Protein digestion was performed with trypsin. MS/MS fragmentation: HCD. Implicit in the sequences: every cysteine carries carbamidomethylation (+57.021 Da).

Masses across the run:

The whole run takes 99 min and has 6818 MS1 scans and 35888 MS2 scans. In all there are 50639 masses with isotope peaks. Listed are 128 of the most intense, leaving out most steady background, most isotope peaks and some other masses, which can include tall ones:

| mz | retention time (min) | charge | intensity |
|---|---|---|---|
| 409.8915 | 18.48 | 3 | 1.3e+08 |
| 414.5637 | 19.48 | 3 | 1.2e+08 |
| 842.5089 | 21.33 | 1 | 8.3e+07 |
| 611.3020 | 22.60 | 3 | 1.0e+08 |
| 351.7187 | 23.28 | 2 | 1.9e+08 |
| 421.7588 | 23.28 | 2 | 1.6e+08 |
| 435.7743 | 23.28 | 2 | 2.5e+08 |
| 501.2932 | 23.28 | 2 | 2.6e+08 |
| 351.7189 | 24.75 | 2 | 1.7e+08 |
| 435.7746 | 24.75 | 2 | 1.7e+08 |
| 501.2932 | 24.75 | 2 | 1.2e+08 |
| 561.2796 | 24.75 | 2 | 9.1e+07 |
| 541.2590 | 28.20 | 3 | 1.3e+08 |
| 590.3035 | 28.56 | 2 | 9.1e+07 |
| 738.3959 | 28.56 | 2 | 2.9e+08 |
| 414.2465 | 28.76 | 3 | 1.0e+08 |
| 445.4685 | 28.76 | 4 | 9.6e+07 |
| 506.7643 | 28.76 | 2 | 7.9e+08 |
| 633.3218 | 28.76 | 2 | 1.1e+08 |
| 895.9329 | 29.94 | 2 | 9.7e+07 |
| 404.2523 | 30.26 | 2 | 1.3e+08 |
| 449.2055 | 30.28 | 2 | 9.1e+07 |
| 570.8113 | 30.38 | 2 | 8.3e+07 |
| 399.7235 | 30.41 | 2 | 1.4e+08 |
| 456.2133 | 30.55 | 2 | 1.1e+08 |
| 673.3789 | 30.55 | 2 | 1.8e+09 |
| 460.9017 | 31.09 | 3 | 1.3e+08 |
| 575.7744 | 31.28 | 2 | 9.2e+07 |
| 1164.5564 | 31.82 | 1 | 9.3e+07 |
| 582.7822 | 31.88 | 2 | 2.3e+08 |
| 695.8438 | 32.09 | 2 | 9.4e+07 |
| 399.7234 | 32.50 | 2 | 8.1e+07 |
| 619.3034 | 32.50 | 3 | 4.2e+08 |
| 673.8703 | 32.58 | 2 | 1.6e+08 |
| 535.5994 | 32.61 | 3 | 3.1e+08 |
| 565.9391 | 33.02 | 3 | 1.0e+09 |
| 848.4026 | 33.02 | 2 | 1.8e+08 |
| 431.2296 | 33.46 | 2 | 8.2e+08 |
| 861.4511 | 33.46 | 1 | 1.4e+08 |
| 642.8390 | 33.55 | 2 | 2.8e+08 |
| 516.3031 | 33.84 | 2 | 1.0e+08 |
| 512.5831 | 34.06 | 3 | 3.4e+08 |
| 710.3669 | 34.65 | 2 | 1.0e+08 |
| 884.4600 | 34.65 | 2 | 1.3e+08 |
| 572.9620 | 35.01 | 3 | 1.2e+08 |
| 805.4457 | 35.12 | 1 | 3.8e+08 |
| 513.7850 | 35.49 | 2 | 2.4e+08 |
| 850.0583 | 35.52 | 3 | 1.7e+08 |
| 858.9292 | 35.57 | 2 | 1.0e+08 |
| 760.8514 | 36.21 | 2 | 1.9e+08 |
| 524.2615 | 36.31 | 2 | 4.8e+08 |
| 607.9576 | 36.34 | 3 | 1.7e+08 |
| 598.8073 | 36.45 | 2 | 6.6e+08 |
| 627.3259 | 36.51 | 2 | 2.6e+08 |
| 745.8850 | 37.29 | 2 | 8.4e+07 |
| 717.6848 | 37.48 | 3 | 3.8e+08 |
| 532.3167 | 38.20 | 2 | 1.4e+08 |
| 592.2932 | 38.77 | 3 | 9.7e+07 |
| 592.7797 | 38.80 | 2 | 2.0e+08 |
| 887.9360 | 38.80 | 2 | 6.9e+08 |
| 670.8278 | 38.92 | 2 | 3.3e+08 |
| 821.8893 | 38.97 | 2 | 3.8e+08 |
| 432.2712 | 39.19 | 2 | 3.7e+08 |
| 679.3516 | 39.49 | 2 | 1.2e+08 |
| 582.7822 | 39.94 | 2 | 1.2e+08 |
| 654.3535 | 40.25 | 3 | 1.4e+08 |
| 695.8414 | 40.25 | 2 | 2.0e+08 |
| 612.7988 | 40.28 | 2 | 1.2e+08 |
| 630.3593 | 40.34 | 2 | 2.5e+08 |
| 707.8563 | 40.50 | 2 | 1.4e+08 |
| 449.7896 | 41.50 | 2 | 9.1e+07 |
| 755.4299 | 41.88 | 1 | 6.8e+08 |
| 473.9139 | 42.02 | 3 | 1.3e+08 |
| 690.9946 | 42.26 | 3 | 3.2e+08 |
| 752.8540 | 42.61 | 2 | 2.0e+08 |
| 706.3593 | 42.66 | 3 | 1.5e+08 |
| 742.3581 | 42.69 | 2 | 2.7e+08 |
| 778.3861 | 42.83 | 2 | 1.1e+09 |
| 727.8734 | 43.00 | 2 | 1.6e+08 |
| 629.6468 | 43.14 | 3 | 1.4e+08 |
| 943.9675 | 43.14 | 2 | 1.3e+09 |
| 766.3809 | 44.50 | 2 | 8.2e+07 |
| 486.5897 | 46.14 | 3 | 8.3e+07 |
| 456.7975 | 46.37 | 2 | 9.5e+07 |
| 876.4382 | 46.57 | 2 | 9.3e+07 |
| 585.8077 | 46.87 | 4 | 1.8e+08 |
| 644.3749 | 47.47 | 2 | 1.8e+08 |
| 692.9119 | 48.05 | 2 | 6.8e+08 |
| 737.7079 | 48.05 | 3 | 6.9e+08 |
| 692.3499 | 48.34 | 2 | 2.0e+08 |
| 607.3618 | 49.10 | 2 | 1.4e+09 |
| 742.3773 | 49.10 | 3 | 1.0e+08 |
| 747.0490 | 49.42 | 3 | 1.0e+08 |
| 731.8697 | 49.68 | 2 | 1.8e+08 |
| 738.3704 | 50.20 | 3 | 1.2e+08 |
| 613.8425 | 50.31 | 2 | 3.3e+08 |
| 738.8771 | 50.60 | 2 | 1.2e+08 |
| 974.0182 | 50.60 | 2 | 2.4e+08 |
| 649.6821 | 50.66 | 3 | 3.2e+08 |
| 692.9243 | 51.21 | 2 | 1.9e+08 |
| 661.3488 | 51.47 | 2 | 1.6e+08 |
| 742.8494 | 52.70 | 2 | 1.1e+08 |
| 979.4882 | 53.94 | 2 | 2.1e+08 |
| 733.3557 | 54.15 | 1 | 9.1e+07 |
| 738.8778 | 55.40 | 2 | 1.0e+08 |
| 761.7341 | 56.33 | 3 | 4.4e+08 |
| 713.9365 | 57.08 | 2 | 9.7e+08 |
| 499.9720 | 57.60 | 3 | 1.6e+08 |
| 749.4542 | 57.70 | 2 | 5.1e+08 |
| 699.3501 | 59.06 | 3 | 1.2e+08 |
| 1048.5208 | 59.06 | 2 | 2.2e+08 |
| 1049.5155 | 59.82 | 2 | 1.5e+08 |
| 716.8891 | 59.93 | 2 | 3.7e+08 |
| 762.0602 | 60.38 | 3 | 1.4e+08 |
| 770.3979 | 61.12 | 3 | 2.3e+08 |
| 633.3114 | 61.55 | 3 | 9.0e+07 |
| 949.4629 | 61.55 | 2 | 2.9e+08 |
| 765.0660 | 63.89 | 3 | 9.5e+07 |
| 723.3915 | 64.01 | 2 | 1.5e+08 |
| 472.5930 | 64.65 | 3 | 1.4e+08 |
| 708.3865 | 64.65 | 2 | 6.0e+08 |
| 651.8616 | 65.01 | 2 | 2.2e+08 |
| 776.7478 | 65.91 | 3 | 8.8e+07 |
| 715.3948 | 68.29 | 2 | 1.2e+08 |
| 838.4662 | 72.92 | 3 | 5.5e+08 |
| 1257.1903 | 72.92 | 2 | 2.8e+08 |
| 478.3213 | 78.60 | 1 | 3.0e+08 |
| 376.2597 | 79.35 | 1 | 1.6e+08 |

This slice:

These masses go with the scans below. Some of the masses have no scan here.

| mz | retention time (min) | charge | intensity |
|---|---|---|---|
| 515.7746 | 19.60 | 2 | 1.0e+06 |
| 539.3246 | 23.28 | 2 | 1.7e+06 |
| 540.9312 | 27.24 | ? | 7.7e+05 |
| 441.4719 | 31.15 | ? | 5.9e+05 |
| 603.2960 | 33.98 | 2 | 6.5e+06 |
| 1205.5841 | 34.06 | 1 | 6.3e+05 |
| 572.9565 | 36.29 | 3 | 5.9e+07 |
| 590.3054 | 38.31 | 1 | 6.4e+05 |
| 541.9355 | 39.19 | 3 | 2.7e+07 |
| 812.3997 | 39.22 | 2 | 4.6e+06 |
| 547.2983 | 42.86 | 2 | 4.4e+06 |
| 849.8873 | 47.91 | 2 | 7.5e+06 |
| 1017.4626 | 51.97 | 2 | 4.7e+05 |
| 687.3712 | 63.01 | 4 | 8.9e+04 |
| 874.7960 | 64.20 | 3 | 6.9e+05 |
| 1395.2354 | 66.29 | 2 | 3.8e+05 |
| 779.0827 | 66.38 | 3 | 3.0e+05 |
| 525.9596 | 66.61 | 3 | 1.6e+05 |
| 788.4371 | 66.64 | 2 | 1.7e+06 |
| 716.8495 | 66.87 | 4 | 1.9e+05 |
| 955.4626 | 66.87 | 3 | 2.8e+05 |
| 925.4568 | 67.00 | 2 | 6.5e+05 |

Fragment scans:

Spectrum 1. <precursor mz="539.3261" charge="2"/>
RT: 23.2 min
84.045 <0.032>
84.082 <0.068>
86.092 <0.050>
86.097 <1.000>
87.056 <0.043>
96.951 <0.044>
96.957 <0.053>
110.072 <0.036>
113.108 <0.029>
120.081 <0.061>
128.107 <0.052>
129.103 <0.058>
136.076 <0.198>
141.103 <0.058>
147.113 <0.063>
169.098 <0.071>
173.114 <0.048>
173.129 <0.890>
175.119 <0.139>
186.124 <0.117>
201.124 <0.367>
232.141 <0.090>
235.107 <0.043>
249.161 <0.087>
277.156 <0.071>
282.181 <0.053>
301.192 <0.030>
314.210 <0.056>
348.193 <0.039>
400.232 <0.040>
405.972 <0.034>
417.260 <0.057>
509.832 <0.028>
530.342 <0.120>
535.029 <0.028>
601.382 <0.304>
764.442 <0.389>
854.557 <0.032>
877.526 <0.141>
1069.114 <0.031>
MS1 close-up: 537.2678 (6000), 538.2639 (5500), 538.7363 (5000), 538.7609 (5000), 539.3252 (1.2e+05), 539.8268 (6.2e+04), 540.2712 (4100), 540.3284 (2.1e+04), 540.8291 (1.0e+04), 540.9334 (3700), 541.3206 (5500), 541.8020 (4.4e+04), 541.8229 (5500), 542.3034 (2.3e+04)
Assignments: none made
ID: none found

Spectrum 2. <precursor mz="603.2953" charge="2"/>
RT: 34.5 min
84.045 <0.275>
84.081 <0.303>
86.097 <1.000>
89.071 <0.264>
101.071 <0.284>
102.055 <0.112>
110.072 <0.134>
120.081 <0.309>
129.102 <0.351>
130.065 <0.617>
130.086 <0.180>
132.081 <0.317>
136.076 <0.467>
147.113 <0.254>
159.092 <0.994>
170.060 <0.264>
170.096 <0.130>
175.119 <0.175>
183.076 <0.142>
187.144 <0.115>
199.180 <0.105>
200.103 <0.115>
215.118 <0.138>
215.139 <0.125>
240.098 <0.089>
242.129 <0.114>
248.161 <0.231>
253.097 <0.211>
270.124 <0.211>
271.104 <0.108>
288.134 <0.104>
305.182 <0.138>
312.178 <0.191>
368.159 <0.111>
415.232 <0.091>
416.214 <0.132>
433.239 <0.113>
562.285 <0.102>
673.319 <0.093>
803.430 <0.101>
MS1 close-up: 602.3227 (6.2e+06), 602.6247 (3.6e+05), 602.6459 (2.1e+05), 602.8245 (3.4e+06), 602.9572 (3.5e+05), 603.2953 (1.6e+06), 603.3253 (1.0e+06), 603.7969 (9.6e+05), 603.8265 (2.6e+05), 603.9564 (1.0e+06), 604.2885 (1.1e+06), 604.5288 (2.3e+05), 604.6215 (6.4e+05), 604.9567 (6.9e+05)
Assignments: y1 +K at 147.113 | y2 +T at 248.161 | b2 +AQ at 200.103 | y1-H2O at 129.102 | y1-NH3 at 130.086 | b2-NH3 at 183.076 | b3-NH3 at 240.098 | internal GFY at 368.159 | imm Q-NH3 at 84.045 | imm K-NH3 at 84.081 | imm L/I at 86.097 | imm Q at 101.071 | imm F at 120.081 | imm Y at 136.076
ID: AQGFYIYDTK, very likely

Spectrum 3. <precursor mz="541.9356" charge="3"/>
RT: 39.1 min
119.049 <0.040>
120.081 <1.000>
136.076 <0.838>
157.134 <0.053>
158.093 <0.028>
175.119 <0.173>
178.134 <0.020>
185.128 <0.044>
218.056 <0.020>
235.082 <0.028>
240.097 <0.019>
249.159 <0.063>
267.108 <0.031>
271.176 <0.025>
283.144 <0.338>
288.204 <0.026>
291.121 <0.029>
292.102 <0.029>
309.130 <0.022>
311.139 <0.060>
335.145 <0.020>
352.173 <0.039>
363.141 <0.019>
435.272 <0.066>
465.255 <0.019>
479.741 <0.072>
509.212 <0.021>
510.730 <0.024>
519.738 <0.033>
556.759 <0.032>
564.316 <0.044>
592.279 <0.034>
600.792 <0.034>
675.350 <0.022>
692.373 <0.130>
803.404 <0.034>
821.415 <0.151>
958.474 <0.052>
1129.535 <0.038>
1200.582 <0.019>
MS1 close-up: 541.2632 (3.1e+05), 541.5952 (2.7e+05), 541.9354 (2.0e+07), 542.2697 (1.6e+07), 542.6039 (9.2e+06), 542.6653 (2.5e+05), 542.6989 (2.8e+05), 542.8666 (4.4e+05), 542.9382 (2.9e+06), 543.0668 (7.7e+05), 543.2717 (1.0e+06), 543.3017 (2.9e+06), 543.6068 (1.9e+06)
Assignments: y1 +R at 175.119 | y2 +L at 288.204 | y3 +F at 435.272 | y4 +E at 564.316 | y5 +Q at 692.373 | y6 +E at 821.415 | y7 +H at 958.474 | y7(2+) at 479.741 | y9 +GN at 1129.535 | y10 +A at 1200.582 | y10(2+) at 600.792 | b2 +FY at 311.139 | y1-NH3 at 158.093 | y2-NH3 at 271.176 | y5-NH3 at 675.350 | y6-H2O at 803.404 | y9-NH3(2+) at 556.759 | y10-NH3(2+) at 592.279 | a2 at 283.144 | internal LA-CO at 157.134 | internal LA at 185.128 | internal HE at 267.108 | internal GNH at 309.130 | internal NHEQ at 509.212 | imm F at 120.081 | imm Y at 136.076
ID: FYLAGNHEQEFLR, near certain

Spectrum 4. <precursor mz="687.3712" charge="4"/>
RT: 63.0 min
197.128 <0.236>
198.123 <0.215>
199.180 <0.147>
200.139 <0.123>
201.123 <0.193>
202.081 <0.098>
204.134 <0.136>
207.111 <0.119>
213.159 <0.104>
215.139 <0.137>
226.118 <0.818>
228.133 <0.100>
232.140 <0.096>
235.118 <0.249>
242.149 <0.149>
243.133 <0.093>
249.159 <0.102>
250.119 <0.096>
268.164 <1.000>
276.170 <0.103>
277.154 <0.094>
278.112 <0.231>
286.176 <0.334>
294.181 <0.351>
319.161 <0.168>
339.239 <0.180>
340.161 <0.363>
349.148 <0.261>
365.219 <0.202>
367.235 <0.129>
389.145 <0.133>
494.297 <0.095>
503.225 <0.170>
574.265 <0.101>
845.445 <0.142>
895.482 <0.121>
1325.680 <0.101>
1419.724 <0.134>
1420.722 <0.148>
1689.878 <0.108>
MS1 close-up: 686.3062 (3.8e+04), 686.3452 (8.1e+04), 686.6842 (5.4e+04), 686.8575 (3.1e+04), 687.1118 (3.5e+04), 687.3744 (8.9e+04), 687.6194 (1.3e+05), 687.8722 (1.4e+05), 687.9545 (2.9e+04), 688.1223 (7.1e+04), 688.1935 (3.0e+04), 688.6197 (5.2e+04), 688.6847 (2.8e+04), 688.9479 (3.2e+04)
Assignments: y2 +FK at 294.181 | y3 +A at 365.219 | y12 at 1419.724 | y15 +AAK at 1689.878 | y15(2+) at 845.445 | b3 +ALT at 286.176 | y2-H2O at 276.170 | y2-NH3 at 277.154 | b3-H2O at 268.164 | b4-H2O at 367.235 | internal AVA at 242.149 | internal PQN at 340.161 | internal NYA at 349.148 | internal PQNY at 503.225 | internal PQNYA at 574.265 | y12 iso1 at 1420.722
ID: ALTVPQNYAVAAKSLSDRFSYVAFK, toss-up

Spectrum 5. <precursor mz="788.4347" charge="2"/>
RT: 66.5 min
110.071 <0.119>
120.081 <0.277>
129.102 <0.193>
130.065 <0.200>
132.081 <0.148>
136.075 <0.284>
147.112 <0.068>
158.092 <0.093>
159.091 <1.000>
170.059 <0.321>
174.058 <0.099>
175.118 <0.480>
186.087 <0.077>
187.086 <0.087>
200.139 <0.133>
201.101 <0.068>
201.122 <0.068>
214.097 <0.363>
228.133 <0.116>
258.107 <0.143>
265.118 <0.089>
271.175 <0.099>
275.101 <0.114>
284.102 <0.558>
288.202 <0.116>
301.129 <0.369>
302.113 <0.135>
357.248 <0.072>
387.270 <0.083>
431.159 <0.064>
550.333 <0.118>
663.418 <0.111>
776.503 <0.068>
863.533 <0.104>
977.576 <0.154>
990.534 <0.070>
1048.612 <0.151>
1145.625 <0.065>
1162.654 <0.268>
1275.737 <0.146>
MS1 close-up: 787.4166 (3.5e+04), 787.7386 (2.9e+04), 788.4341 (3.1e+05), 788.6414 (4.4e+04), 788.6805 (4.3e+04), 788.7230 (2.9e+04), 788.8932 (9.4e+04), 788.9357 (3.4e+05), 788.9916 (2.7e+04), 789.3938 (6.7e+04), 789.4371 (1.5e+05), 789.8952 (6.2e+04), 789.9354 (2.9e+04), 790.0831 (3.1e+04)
Assignments: y1 +R at 175.118 | y2 +I at 288.202 | y3 +V at 387.270 | y4 +Y at 550.333 | y5 +L at 663.418 | y6 +L at 776.503 | y7 +S at 863.533 | y8 +N at 977.576 | y9 +A at 1048.612 | y10 +N at 1162.654 | y11 +I at 1275.737 | b2 +WN at 301.129 | y1-NH3 at 158.092 | y2-NH3 at 271.175 | y10-NH3 at 1145.625 | b2-NH3 at 284.102 | internal NA at 186.087 | internal NI-CO at 200.139 | internal SL at 201.122 | internal NI at 228.133 | imm Y at 136.075 | imm W at 159.091
ID: WNINANSLLYVIR, near certain

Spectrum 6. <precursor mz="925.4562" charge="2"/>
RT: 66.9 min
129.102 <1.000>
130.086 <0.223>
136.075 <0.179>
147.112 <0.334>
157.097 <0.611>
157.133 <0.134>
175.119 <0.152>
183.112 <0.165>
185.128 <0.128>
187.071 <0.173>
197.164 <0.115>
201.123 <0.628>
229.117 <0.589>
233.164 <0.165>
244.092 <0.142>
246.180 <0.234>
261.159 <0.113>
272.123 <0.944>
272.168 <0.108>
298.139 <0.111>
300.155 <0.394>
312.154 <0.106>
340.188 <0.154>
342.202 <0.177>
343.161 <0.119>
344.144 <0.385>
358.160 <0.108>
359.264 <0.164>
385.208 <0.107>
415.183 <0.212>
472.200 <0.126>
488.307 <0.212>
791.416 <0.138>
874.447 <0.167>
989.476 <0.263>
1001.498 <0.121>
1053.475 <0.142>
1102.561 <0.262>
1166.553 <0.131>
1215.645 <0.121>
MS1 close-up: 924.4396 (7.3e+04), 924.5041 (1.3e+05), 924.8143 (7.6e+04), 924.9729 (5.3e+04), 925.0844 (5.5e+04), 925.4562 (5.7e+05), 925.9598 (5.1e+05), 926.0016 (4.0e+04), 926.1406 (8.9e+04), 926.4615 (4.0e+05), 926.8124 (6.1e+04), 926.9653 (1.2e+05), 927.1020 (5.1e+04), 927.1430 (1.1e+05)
Assignments: none made
ID: no peptide assigned

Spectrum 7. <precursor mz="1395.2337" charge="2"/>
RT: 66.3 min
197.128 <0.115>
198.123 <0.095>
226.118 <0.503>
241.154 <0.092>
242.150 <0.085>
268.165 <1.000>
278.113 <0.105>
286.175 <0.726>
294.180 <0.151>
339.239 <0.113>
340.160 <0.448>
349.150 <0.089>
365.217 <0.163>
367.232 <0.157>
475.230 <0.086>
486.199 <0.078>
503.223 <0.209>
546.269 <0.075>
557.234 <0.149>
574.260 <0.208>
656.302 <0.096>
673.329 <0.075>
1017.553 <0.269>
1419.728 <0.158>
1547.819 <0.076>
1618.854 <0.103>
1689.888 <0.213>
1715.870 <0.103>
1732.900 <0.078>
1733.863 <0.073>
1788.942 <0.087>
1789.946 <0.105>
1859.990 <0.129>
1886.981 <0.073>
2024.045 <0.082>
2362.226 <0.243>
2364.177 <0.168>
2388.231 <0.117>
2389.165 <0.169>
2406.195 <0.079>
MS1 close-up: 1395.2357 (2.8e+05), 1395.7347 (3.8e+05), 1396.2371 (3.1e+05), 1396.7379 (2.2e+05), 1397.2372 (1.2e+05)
Assignments: none made
ID: no reliable match

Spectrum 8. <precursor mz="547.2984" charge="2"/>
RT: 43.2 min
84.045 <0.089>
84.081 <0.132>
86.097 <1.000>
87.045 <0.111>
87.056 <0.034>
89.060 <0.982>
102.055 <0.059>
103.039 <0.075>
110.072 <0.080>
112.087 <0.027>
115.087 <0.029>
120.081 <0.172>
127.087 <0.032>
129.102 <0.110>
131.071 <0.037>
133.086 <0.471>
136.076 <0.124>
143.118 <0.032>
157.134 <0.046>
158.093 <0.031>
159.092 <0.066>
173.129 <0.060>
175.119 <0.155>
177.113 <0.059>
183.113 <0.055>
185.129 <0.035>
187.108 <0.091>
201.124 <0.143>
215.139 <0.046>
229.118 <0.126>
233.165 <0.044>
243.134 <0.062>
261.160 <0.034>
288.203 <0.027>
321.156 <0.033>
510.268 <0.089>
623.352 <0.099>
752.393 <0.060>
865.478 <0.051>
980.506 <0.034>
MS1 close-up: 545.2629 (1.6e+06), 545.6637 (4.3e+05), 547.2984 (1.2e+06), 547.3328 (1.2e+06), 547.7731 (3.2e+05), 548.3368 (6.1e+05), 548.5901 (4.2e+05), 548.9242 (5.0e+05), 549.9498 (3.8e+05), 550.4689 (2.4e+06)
Assignments: y1 +R at 175.119 | y2 +I at 288.203 | y5 +FTS at 623.352 | y6 +E at 752.393 | y7 +L at 865.478 | y8 +D at 980.506 | b2 +LD at 229.118 | y1-NH3 at 158.093 | a2 at 201.124 | imm E-H2O at 84.045 | imm L/I at 86.097 | imm E at 102.055 | imm R-NH3 at 112.087 | imm F at 120.081
ID: LDLEFTSIR, near certain

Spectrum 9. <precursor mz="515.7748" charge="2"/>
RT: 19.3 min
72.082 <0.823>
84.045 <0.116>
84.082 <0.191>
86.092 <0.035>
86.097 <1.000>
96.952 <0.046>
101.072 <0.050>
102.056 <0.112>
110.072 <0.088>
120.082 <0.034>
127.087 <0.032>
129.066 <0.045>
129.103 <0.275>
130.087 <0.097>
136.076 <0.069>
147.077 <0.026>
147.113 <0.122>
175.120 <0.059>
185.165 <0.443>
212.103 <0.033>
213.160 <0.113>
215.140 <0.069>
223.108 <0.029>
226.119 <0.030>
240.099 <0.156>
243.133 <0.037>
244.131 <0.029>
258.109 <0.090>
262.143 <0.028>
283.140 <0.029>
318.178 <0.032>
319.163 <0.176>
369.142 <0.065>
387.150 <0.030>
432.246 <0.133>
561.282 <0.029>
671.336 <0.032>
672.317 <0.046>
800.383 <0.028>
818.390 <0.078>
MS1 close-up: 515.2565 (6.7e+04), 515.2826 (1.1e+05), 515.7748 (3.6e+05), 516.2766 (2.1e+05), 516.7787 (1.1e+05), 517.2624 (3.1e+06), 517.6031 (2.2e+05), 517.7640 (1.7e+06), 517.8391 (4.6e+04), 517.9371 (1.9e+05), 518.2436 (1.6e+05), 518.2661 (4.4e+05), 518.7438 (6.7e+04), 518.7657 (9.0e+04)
Assignments: y1 +K at 147.113 | y2 +D at 262.143 | y3 +G at 319.163 | y4 +L at 432.246 | y7 +EQE at 818.390 | b2 +VL at 213.160 | y1-H2O at 129.103 | y1-NH3 at 130.087 | y2-H2O at 244.131 | y6-H2O at 671.336 | y6-NH3 at 672.317 | y7-H2O at 800.383 | a2 at 185.165 | internal LE-CO at 215.140 | internal EQ-H2O at 240.099 | internal LE at 243.133 | internal EQ at 258.109 | internal EQE-H2O at 369.142 | internal EQE at 387.150 | imm V at 72.082 | imm E-H2O at 84.045 | imm K-NH3 at 84.082 | imm L/I at 86.097 | imm Q at 101.072 | imm E at 102.056
ID: VLEQELGDK, near certain

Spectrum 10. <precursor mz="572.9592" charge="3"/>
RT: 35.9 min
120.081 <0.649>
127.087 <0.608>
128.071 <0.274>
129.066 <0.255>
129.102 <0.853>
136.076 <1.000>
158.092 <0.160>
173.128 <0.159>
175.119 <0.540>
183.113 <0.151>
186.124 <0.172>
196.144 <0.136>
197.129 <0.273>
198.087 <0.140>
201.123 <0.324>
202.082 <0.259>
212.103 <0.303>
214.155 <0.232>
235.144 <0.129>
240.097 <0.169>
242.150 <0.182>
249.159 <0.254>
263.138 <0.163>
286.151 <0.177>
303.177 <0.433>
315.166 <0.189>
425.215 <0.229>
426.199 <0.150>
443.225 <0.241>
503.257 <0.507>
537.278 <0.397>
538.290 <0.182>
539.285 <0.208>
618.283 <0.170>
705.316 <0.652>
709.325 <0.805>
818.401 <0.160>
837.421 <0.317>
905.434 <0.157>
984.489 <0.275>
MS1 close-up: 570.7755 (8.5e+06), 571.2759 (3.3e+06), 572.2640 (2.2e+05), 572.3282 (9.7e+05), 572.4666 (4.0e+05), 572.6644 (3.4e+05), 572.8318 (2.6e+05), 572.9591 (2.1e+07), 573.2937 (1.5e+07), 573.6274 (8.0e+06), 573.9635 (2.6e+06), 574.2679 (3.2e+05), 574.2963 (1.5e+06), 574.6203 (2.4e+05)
Assignments: y1 +R at 175.119 | y2 +Q at 303.177 | y4 +AE at 503.257 | y5 +D at 618.283 | y6 +S at 705.316 | y7 +I at 818.401 | y8 +S at 905.434 | b2 +QI at 242.150 | b4 +SN at 443.225 | y1-NH3 at 158.092 | y2-NH3 at 286.151 | b4-H2O at 425.215 | b4-NH3 at 426.199 | b5-NH3 at 539.285 | a2 at 214.155 | internal ISN at 315.166
ID: QISNLQQSISDAEQR, very likely

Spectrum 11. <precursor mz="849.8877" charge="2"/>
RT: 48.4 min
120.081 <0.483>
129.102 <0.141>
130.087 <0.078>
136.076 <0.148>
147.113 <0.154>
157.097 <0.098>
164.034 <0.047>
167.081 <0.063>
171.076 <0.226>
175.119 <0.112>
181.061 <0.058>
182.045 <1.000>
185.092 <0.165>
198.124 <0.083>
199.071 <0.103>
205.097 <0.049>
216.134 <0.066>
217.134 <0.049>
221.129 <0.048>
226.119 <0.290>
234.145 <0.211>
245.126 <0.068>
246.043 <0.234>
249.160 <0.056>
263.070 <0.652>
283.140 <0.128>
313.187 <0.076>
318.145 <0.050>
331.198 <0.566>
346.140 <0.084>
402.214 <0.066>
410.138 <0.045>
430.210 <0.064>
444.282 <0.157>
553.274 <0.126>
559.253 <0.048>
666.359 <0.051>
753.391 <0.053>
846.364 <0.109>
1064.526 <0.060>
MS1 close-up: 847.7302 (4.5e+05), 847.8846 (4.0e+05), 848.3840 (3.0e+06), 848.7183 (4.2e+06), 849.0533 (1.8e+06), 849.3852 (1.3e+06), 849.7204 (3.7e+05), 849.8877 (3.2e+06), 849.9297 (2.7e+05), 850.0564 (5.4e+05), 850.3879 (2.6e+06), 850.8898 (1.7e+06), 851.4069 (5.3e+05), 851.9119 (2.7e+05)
Assignments: y1 +K at 147.113 | y2 +S at 234.145 | y3 +P at 331.198 | y4 +L at 444.282 | y10 at 1064.526 | b2 +DM[Oxidation] at 263.070 | b3 +F at 410.138 | y1-H2O at 129.102 | y1-NH3 at 130.087 | y2-H2O at 216.134 | y3-H2O at 313.187 | b2-CH4SO at 199.071 | b3-CH4SO at 346.140 | internal PS-CO at 157.097 | internal PS-H2O at 167.081 | internal PS at 185.092 | internal PQ-CO at 198.124 | internal GF at 205.097 | internal FP-CO at 217.134 | internal PQ at 226.119 | internal FP at 245.126 | internal PQG at 283.140 | internal FPQG at 430.210 | internal PQGFE at 559.253 | imm F at 120.081
ID: DM[Oxidation]FPQGFETADLPSK, near certain

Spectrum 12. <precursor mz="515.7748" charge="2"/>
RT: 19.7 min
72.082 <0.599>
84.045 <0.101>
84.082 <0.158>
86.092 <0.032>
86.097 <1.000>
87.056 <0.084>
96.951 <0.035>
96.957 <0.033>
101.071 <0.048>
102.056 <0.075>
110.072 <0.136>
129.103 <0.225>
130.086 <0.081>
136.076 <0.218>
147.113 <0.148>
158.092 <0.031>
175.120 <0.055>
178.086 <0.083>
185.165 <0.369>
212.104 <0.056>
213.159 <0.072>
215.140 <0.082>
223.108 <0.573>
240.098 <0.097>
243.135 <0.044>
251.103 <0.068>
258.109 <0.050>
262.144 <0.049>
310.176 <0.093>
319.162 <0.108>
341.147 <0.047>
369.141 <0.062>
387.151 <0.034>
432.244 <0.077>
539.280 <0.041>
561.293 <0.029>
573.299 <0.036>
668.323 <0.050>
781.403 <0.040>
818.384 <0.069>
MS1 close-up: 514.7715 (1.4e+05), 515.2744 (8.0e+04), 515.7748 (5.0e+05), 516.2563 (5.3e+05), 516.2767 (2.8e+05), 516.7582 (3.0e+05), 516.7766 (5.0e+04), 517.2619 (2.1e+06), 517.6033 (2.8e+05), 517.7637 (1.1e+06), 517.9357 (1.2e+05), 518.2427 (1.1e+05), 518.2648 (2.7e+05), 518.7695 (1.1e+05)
The same precursor as scan 9 and at about the same time. Recurring here: that scan's b2, y1, y2, y3, y4 and y7.
Assignments: y1 +K at 147.113 | y2 +D at 262.144 | y3 +G at 319.162 | y4 +L at 432.244 | y5 +E at 561.293 | y7 +EQ at 818.384 | b2 +VL at 213.159 | y1-H2O at 129.103 | y1-NH3 at 130.086 | a2 at 185.165 | internal LE-CO at 215.140 | internal EQ-H2O at 240.098 | internal LE at 243.135 | internal EQ at 258.109 | internal EQE-H2O at 369.141 | internal EQE at 387.151 | imm V at 72.082 | imm E-H2O at 84.045 | imm K-NH3 at 84.082 | imm L/I at 86.097 | imm Q at 101.071 | imm E at 102.056
ID: VLEQELGDK, near certain

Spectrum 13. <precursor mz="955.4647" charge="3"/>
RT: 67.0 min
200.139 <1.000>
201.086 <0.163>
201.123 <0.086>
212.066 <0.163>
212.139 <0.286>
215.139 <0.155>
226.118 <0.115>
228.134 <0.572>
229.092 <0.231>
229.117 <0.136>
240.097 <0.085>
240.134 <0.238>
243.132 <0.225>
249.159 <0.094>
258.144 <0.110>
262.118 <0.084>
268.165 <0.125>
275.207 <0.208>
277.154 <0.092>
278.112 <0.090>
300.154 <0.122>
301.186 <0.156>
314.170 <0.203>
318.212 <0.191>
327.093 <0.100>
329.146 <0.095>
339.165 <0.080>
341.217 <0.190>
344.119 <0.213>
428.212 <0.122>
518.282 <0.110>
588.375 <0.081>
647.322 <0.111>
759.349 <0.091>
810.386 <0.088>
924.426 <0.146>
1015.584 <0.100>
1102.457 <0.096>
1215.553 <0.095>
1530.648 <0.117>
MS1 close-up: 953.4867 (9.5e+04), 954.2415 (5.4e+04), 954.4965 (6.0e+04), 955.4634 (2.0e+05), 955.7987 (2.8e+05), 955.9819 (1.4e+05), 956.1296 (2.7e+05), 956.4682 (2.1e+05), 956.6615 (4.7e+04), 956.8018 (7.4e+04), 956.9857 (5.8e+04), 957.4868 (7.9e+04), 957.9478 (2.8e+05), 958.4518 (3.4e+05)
Assignments: y2 +KK at 275.207 | y5 +EAI at 588.375 | b2 +NN at 229.092 | b3 +D at 344.119 | b9 at 1102.457 | b10 +I at 1215.553 | b13 +EGE at 1530.648 | b2-NH3 at 212.066 | b3-NH3 at 327.093
ID: NNDLEMTHFIEGEYLNEQVEAIKK, very likely

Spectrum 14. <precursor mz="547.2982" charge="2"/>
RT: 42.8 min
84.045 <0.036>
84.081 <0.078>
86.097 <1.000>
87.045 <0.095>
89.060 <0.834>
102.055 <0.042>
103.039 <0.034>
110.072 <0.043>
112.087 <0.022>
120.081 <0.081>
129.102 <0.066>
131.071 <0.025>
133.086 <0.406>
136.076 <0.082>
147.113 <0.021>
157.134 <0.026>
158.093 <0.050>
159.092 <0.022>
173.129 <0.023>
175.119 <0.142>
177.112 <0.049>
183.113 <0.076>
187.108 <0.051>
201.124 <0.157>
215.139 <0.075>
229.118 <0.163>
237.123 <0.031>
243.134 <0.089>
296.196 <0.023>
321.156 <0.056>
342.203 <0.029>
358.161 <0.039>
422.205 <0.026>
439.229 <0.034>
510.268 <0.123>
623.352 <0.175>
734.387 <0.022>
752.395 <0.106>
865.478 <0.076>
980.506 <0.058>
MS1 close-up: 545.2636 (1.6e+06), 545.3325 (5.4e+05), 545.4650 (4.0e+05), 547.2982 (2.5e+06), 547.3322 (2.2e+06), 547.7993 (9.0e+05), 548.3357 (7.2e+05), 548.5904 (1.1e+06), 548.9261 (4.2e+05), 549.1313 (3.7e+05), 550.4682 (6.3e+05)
Same precursor as scan 8 and at about the same time. Shared peaks include that scan's b2, y1, y5, y6, y7 and y8.
Assignments: y1 +R at 175.119 | y5 at 623.352 | y6 +E at 752.395 | y7 +L at 865.478 | y8 +D at 980.506 | b2 +LD at 229.118 | b3 +L at 342.203 | y1-NH3 at 158.093 | y6-H2O at 734.387 | a2 at 201.124 | internal LE-CO at 215.139 | internal LE at 243.134 | internal DLE at 358.161 | imm E-H2O at 84.045 | imm L/I at 86.097 | imm E at 102.055 | imm R-NH3 at 112.087 | imm F at 120.081
ID: LDLEFTSIR, near certain

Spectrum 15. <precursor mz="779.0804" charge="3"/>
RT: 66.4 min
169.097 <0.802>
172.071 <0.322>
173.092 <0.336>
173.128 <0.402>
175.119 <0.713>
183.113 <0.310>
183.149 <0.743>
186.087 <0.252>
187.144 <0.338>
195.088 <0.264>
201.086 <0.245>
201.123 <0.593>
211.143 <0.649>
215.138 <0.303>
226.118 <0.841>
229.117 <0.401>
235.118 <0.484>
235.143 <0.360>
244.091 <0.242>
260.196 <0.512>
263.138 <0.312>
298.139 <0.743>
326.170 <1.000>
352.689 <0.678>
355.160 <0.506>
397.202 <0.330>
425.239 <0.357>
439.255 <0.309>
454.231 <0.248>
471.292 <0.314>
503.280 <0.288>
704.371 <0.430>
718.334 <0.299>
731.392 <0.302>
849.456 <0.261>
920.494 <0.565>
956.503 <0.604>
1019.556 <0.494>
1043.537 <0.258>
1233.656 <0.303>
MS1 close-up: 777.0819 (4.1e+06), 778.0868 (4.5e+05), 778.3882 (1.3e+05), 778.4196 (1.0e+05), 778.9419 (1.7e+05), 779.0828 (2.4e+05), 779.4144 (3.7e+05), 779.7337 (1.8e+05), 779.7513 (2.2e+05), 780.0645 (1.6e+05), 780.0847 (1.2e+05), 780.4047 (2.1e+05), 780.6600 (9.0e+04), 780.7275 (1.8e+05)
Assignments: y2 +LK at 260.196 | y4 +NE at 503.280 | y6 +EV at 731.392 | y8 +PQ at 956.503 | y9 +S at 1043.537 | b2 +AT at 173.092
ID: ATPAEVLGHVFGLSPQEVNELK, very likely

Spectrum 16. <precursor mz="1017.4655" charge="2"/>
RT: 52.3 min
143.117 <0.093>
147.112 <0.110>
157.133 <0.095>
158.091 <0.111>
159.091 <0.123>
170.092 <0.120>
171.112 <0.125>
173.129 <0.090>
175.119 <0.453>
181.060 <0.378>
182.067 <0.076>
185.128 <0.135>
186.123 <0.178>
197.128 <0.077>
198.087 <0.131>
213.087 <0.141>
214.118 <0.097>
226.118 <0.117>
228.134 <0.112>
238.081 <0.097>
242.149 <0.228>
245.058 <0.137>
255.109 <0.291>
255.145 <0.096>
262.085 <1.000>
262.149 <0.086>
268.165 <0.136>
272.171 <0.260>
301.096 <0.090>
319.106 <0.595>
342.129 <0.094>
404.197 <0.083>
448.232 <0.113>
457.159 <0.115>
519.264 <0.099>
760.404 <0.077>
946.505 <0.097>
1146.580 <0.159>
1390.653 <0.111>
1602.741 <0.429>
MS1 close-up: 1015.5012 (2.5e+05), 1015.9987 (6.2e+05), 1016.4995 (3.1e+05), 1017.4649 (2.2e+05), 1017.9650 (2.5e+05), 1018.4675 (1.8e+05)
Assignments: y1 +R at 175.119 | y2 +S at 262.149 | y3 +W at 448.232 | y4 +A at 519.264 | y6 +QL at 760.404 | y8 +SV at 946.505 | y10 +EA at 1146.580 | y12 +ED at 1390.653 | y14 +PD at 1602.741 | b2 +NM[Oxidation] at 262.085 | b3 +G at 319.106 | y1-NH3 at 158.091 | b2-CH4SO at 198.087 | b2-NH3 at 245.058 | b3-CH4SO at 255.109 | b3-H2O at 301.096 | internal GL-CO at 143.117 | internal LA-CO at 157.133 | internal GL at 171.112 | internal LA at 185.128 | internal PD at 213.087 | internal VQ at 228.134 | internal QL at 242.149 | internal GLP at 268.165 | internal PDE at 342.129 | imm W at 159.091
ID: NM[Oxidation]GLPDEDEASVQLAWSR, near certain

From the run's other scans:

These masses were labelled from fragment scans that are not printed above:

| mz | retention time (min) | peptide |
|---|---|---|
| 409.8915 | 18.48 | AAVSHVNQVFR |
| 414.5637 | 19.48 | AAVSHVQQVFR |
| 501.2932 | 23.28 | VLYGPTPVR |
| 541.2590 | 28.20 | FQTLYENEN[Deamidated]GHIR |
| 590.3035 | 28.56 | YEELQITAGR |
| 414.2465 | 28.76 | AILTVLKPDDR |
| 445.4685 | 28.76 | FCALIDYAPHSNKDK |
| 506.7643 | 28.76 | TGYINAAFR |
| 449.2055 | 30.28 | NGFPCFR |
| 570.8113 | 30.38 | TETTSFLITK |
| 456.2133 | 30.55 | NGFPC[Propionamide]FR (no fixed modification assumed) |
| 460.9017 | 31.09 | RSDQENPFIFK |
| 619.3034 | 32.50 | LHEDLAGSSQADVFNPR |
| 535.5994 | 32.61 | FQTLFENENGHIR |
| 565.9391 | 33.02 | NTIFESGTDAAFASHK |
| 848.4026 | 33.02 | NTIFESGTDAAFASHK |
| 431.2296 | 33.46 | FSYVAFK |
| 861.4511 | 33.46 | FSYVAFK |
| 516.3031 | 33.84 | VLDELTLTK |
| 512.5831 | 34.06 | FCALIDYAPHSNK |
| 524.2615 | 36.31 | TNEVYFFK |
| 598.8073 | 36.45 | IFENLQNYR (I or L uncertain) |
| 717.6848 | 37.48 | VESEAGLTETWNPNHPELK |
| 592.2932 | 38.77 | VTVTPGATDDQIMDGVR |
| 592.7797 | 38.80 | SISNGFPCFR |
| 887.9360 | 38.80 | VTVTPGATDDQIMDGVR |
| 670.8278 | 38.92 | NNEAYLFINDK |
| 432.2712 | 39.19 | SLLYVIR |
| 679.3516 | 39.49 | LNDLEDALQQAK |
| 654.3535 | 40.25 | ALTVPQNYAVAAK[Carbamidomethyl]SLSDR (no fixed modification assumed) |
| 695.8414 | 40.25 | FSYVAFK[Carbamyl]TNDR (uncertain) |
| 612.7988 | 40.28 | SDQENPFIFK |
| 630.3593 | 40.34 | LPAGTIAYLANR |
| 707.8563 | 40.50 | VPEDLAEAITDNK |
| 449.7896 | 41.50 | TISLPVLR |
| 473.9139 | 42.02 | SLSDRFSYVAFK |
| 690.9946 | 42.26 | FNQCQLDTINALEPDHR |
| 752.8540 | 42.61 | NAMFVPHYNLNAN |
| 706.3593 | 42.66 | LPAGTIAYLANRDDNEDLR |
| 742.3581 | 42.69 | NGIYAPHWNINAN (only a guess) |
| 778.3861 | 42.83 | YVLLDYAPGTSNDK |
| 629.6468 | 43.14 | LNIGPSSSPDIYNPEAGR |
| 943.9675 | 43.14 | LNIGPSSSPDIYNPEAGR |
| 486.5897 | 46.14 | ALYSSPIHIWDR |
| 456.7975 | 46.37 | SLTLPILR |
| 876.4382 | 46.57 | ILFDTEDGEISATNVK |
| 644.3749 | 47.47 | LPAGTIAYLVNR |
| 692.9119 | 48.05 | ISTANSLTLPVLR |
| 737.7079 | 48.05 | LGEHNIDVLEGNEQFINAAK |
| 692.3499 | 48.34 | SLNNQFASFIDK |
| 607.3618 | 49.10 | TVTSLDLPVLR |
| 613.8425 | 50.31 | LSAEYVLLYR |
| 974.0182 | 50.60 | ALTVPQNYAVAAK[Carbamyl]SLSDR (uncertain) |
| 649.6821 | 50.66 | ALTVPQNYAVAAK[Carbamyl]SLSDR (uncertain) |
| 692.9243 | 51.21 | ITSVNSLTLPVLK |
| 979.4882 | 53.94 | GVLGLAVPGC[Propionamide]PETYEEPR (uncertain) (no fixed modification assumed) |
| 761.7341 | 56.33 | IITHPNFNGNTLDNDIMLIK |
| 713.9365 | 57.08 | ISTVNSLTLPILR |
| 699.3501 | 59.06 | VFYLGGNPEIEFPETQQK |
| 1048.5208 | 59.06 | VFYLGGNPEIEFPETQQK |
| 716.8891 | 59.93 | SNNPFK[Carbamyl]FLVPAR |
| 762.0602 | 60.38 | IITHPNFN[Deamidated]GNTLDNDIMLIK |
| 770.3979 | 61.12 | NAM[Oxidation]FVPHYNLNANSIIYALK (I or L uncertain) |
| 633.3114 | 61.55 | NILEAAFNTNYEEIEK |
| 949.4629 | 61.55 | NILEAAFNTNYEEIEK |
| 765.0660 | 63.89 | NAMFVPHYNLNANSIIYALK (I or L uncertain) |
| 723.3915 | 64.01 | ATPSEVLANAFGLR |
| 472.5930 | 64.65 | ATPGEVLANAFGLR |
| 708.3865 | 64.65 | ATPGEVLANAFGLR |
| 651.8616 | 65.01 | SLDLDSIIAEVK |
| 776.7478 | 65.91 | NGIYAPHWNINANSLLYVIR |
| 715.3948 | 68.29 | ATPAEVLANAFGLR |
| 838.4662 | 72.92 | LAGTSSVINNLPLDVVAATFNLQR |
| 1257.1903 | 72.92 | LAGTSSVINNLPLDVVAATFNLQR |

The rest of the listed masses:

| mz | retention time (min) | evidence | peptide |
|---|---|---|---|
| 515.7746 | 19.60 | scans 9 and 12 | VLEQELGDK |
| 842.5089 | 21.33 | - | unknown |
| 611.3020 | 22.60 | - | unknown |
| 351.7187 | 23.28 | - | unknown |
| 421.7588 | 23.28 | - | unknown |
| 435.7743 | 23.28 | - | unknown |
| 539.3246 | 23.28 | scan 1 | unknown |
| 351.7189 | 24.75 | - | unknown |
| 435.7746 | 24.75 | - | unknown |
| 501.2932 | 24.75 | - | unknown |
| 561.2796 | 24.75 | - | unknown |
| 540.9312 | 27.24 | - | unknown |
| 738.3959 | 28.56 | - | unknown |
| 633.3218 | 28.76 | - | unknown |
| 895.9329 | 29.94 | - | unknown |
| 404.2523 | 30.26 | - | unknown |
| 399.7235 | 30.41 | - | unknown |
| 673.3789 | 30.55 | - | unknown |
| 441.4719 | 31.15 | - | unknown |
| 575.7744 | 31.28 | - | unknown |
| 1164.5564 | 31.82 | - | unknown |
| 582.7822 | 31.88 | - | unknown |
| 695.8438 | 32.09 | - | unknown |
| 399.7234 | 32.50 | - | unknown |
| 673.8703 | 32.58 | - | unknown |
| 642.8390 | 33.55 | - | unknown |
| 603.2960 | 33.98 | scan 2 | AQGFYIYDTK |
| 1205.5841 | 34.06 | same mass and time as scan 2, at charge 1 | AQGFYIYDTK |
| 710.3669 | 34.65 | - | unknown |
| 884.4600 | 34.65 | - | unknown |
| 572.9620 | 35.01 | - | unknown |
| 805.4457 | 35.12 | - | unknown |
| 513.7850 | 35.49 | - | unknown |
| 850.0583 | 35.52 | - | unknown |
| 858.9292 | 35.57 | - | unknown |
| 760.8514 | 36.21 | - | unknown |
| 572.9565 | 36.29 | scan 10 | QISNLQQSISDAEQR |
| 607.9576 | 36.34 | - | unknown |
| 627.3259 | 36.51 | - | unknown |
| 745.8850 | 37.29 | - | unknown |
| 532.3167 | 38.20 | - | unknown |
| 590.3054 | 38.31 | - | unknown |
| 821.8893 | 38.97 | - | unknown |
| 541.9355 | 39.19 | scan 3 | FYLAGNHEQEFLR |
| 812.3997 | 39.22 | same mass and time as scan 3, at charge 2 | FYLAGNHEQEFLR |
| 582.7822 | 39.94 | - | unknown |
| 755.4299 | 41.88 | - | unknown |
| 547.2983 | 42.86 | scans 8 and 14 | LDLEFTSIR |
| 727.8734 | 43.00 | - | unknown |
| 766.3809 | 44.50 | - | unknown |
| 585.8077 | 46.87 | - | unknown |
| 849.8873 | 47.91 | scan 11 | DM[Oxidation]FPQGFETADLPSK |
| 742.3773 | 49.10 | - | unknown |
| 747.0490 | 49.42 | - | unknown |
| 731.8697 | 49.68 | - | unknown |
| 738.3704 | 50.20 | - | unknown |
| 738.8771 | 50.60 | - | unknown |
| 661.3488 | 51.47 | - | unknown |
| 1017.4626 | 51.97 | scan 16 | NM[Oxidation]GLPDEDEASVQLAWSR |
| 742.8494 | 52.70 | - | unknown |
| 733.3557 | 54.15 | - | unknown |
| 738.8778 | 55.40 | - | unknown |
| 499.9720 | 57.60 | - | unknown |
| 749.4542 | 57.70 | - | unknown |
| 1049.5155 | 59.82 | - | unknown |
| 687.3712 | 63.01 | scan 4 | ALTVPQNYAVAAKSLSDRFSYVAFK (uncertain) |
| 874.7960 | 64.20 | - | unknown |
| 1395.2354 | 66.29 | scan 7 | unknown |
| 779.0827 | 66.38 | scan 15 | ATPAEVLGHVFGLSPQEVNELK |
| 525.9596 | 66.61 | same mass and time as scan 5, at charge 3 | WNINANSLLYVIR |
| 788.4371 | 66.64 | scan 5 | WNINANSLLYVIR |
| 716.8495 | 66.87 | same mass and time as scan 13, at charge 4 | NNDLEMTHFIEGEYLNEQVEAIKK |
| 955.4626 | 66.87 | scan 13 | NNDLEMTHFIEGEYLNEQVEAIKK |
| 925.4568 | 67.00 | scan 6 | unknown |
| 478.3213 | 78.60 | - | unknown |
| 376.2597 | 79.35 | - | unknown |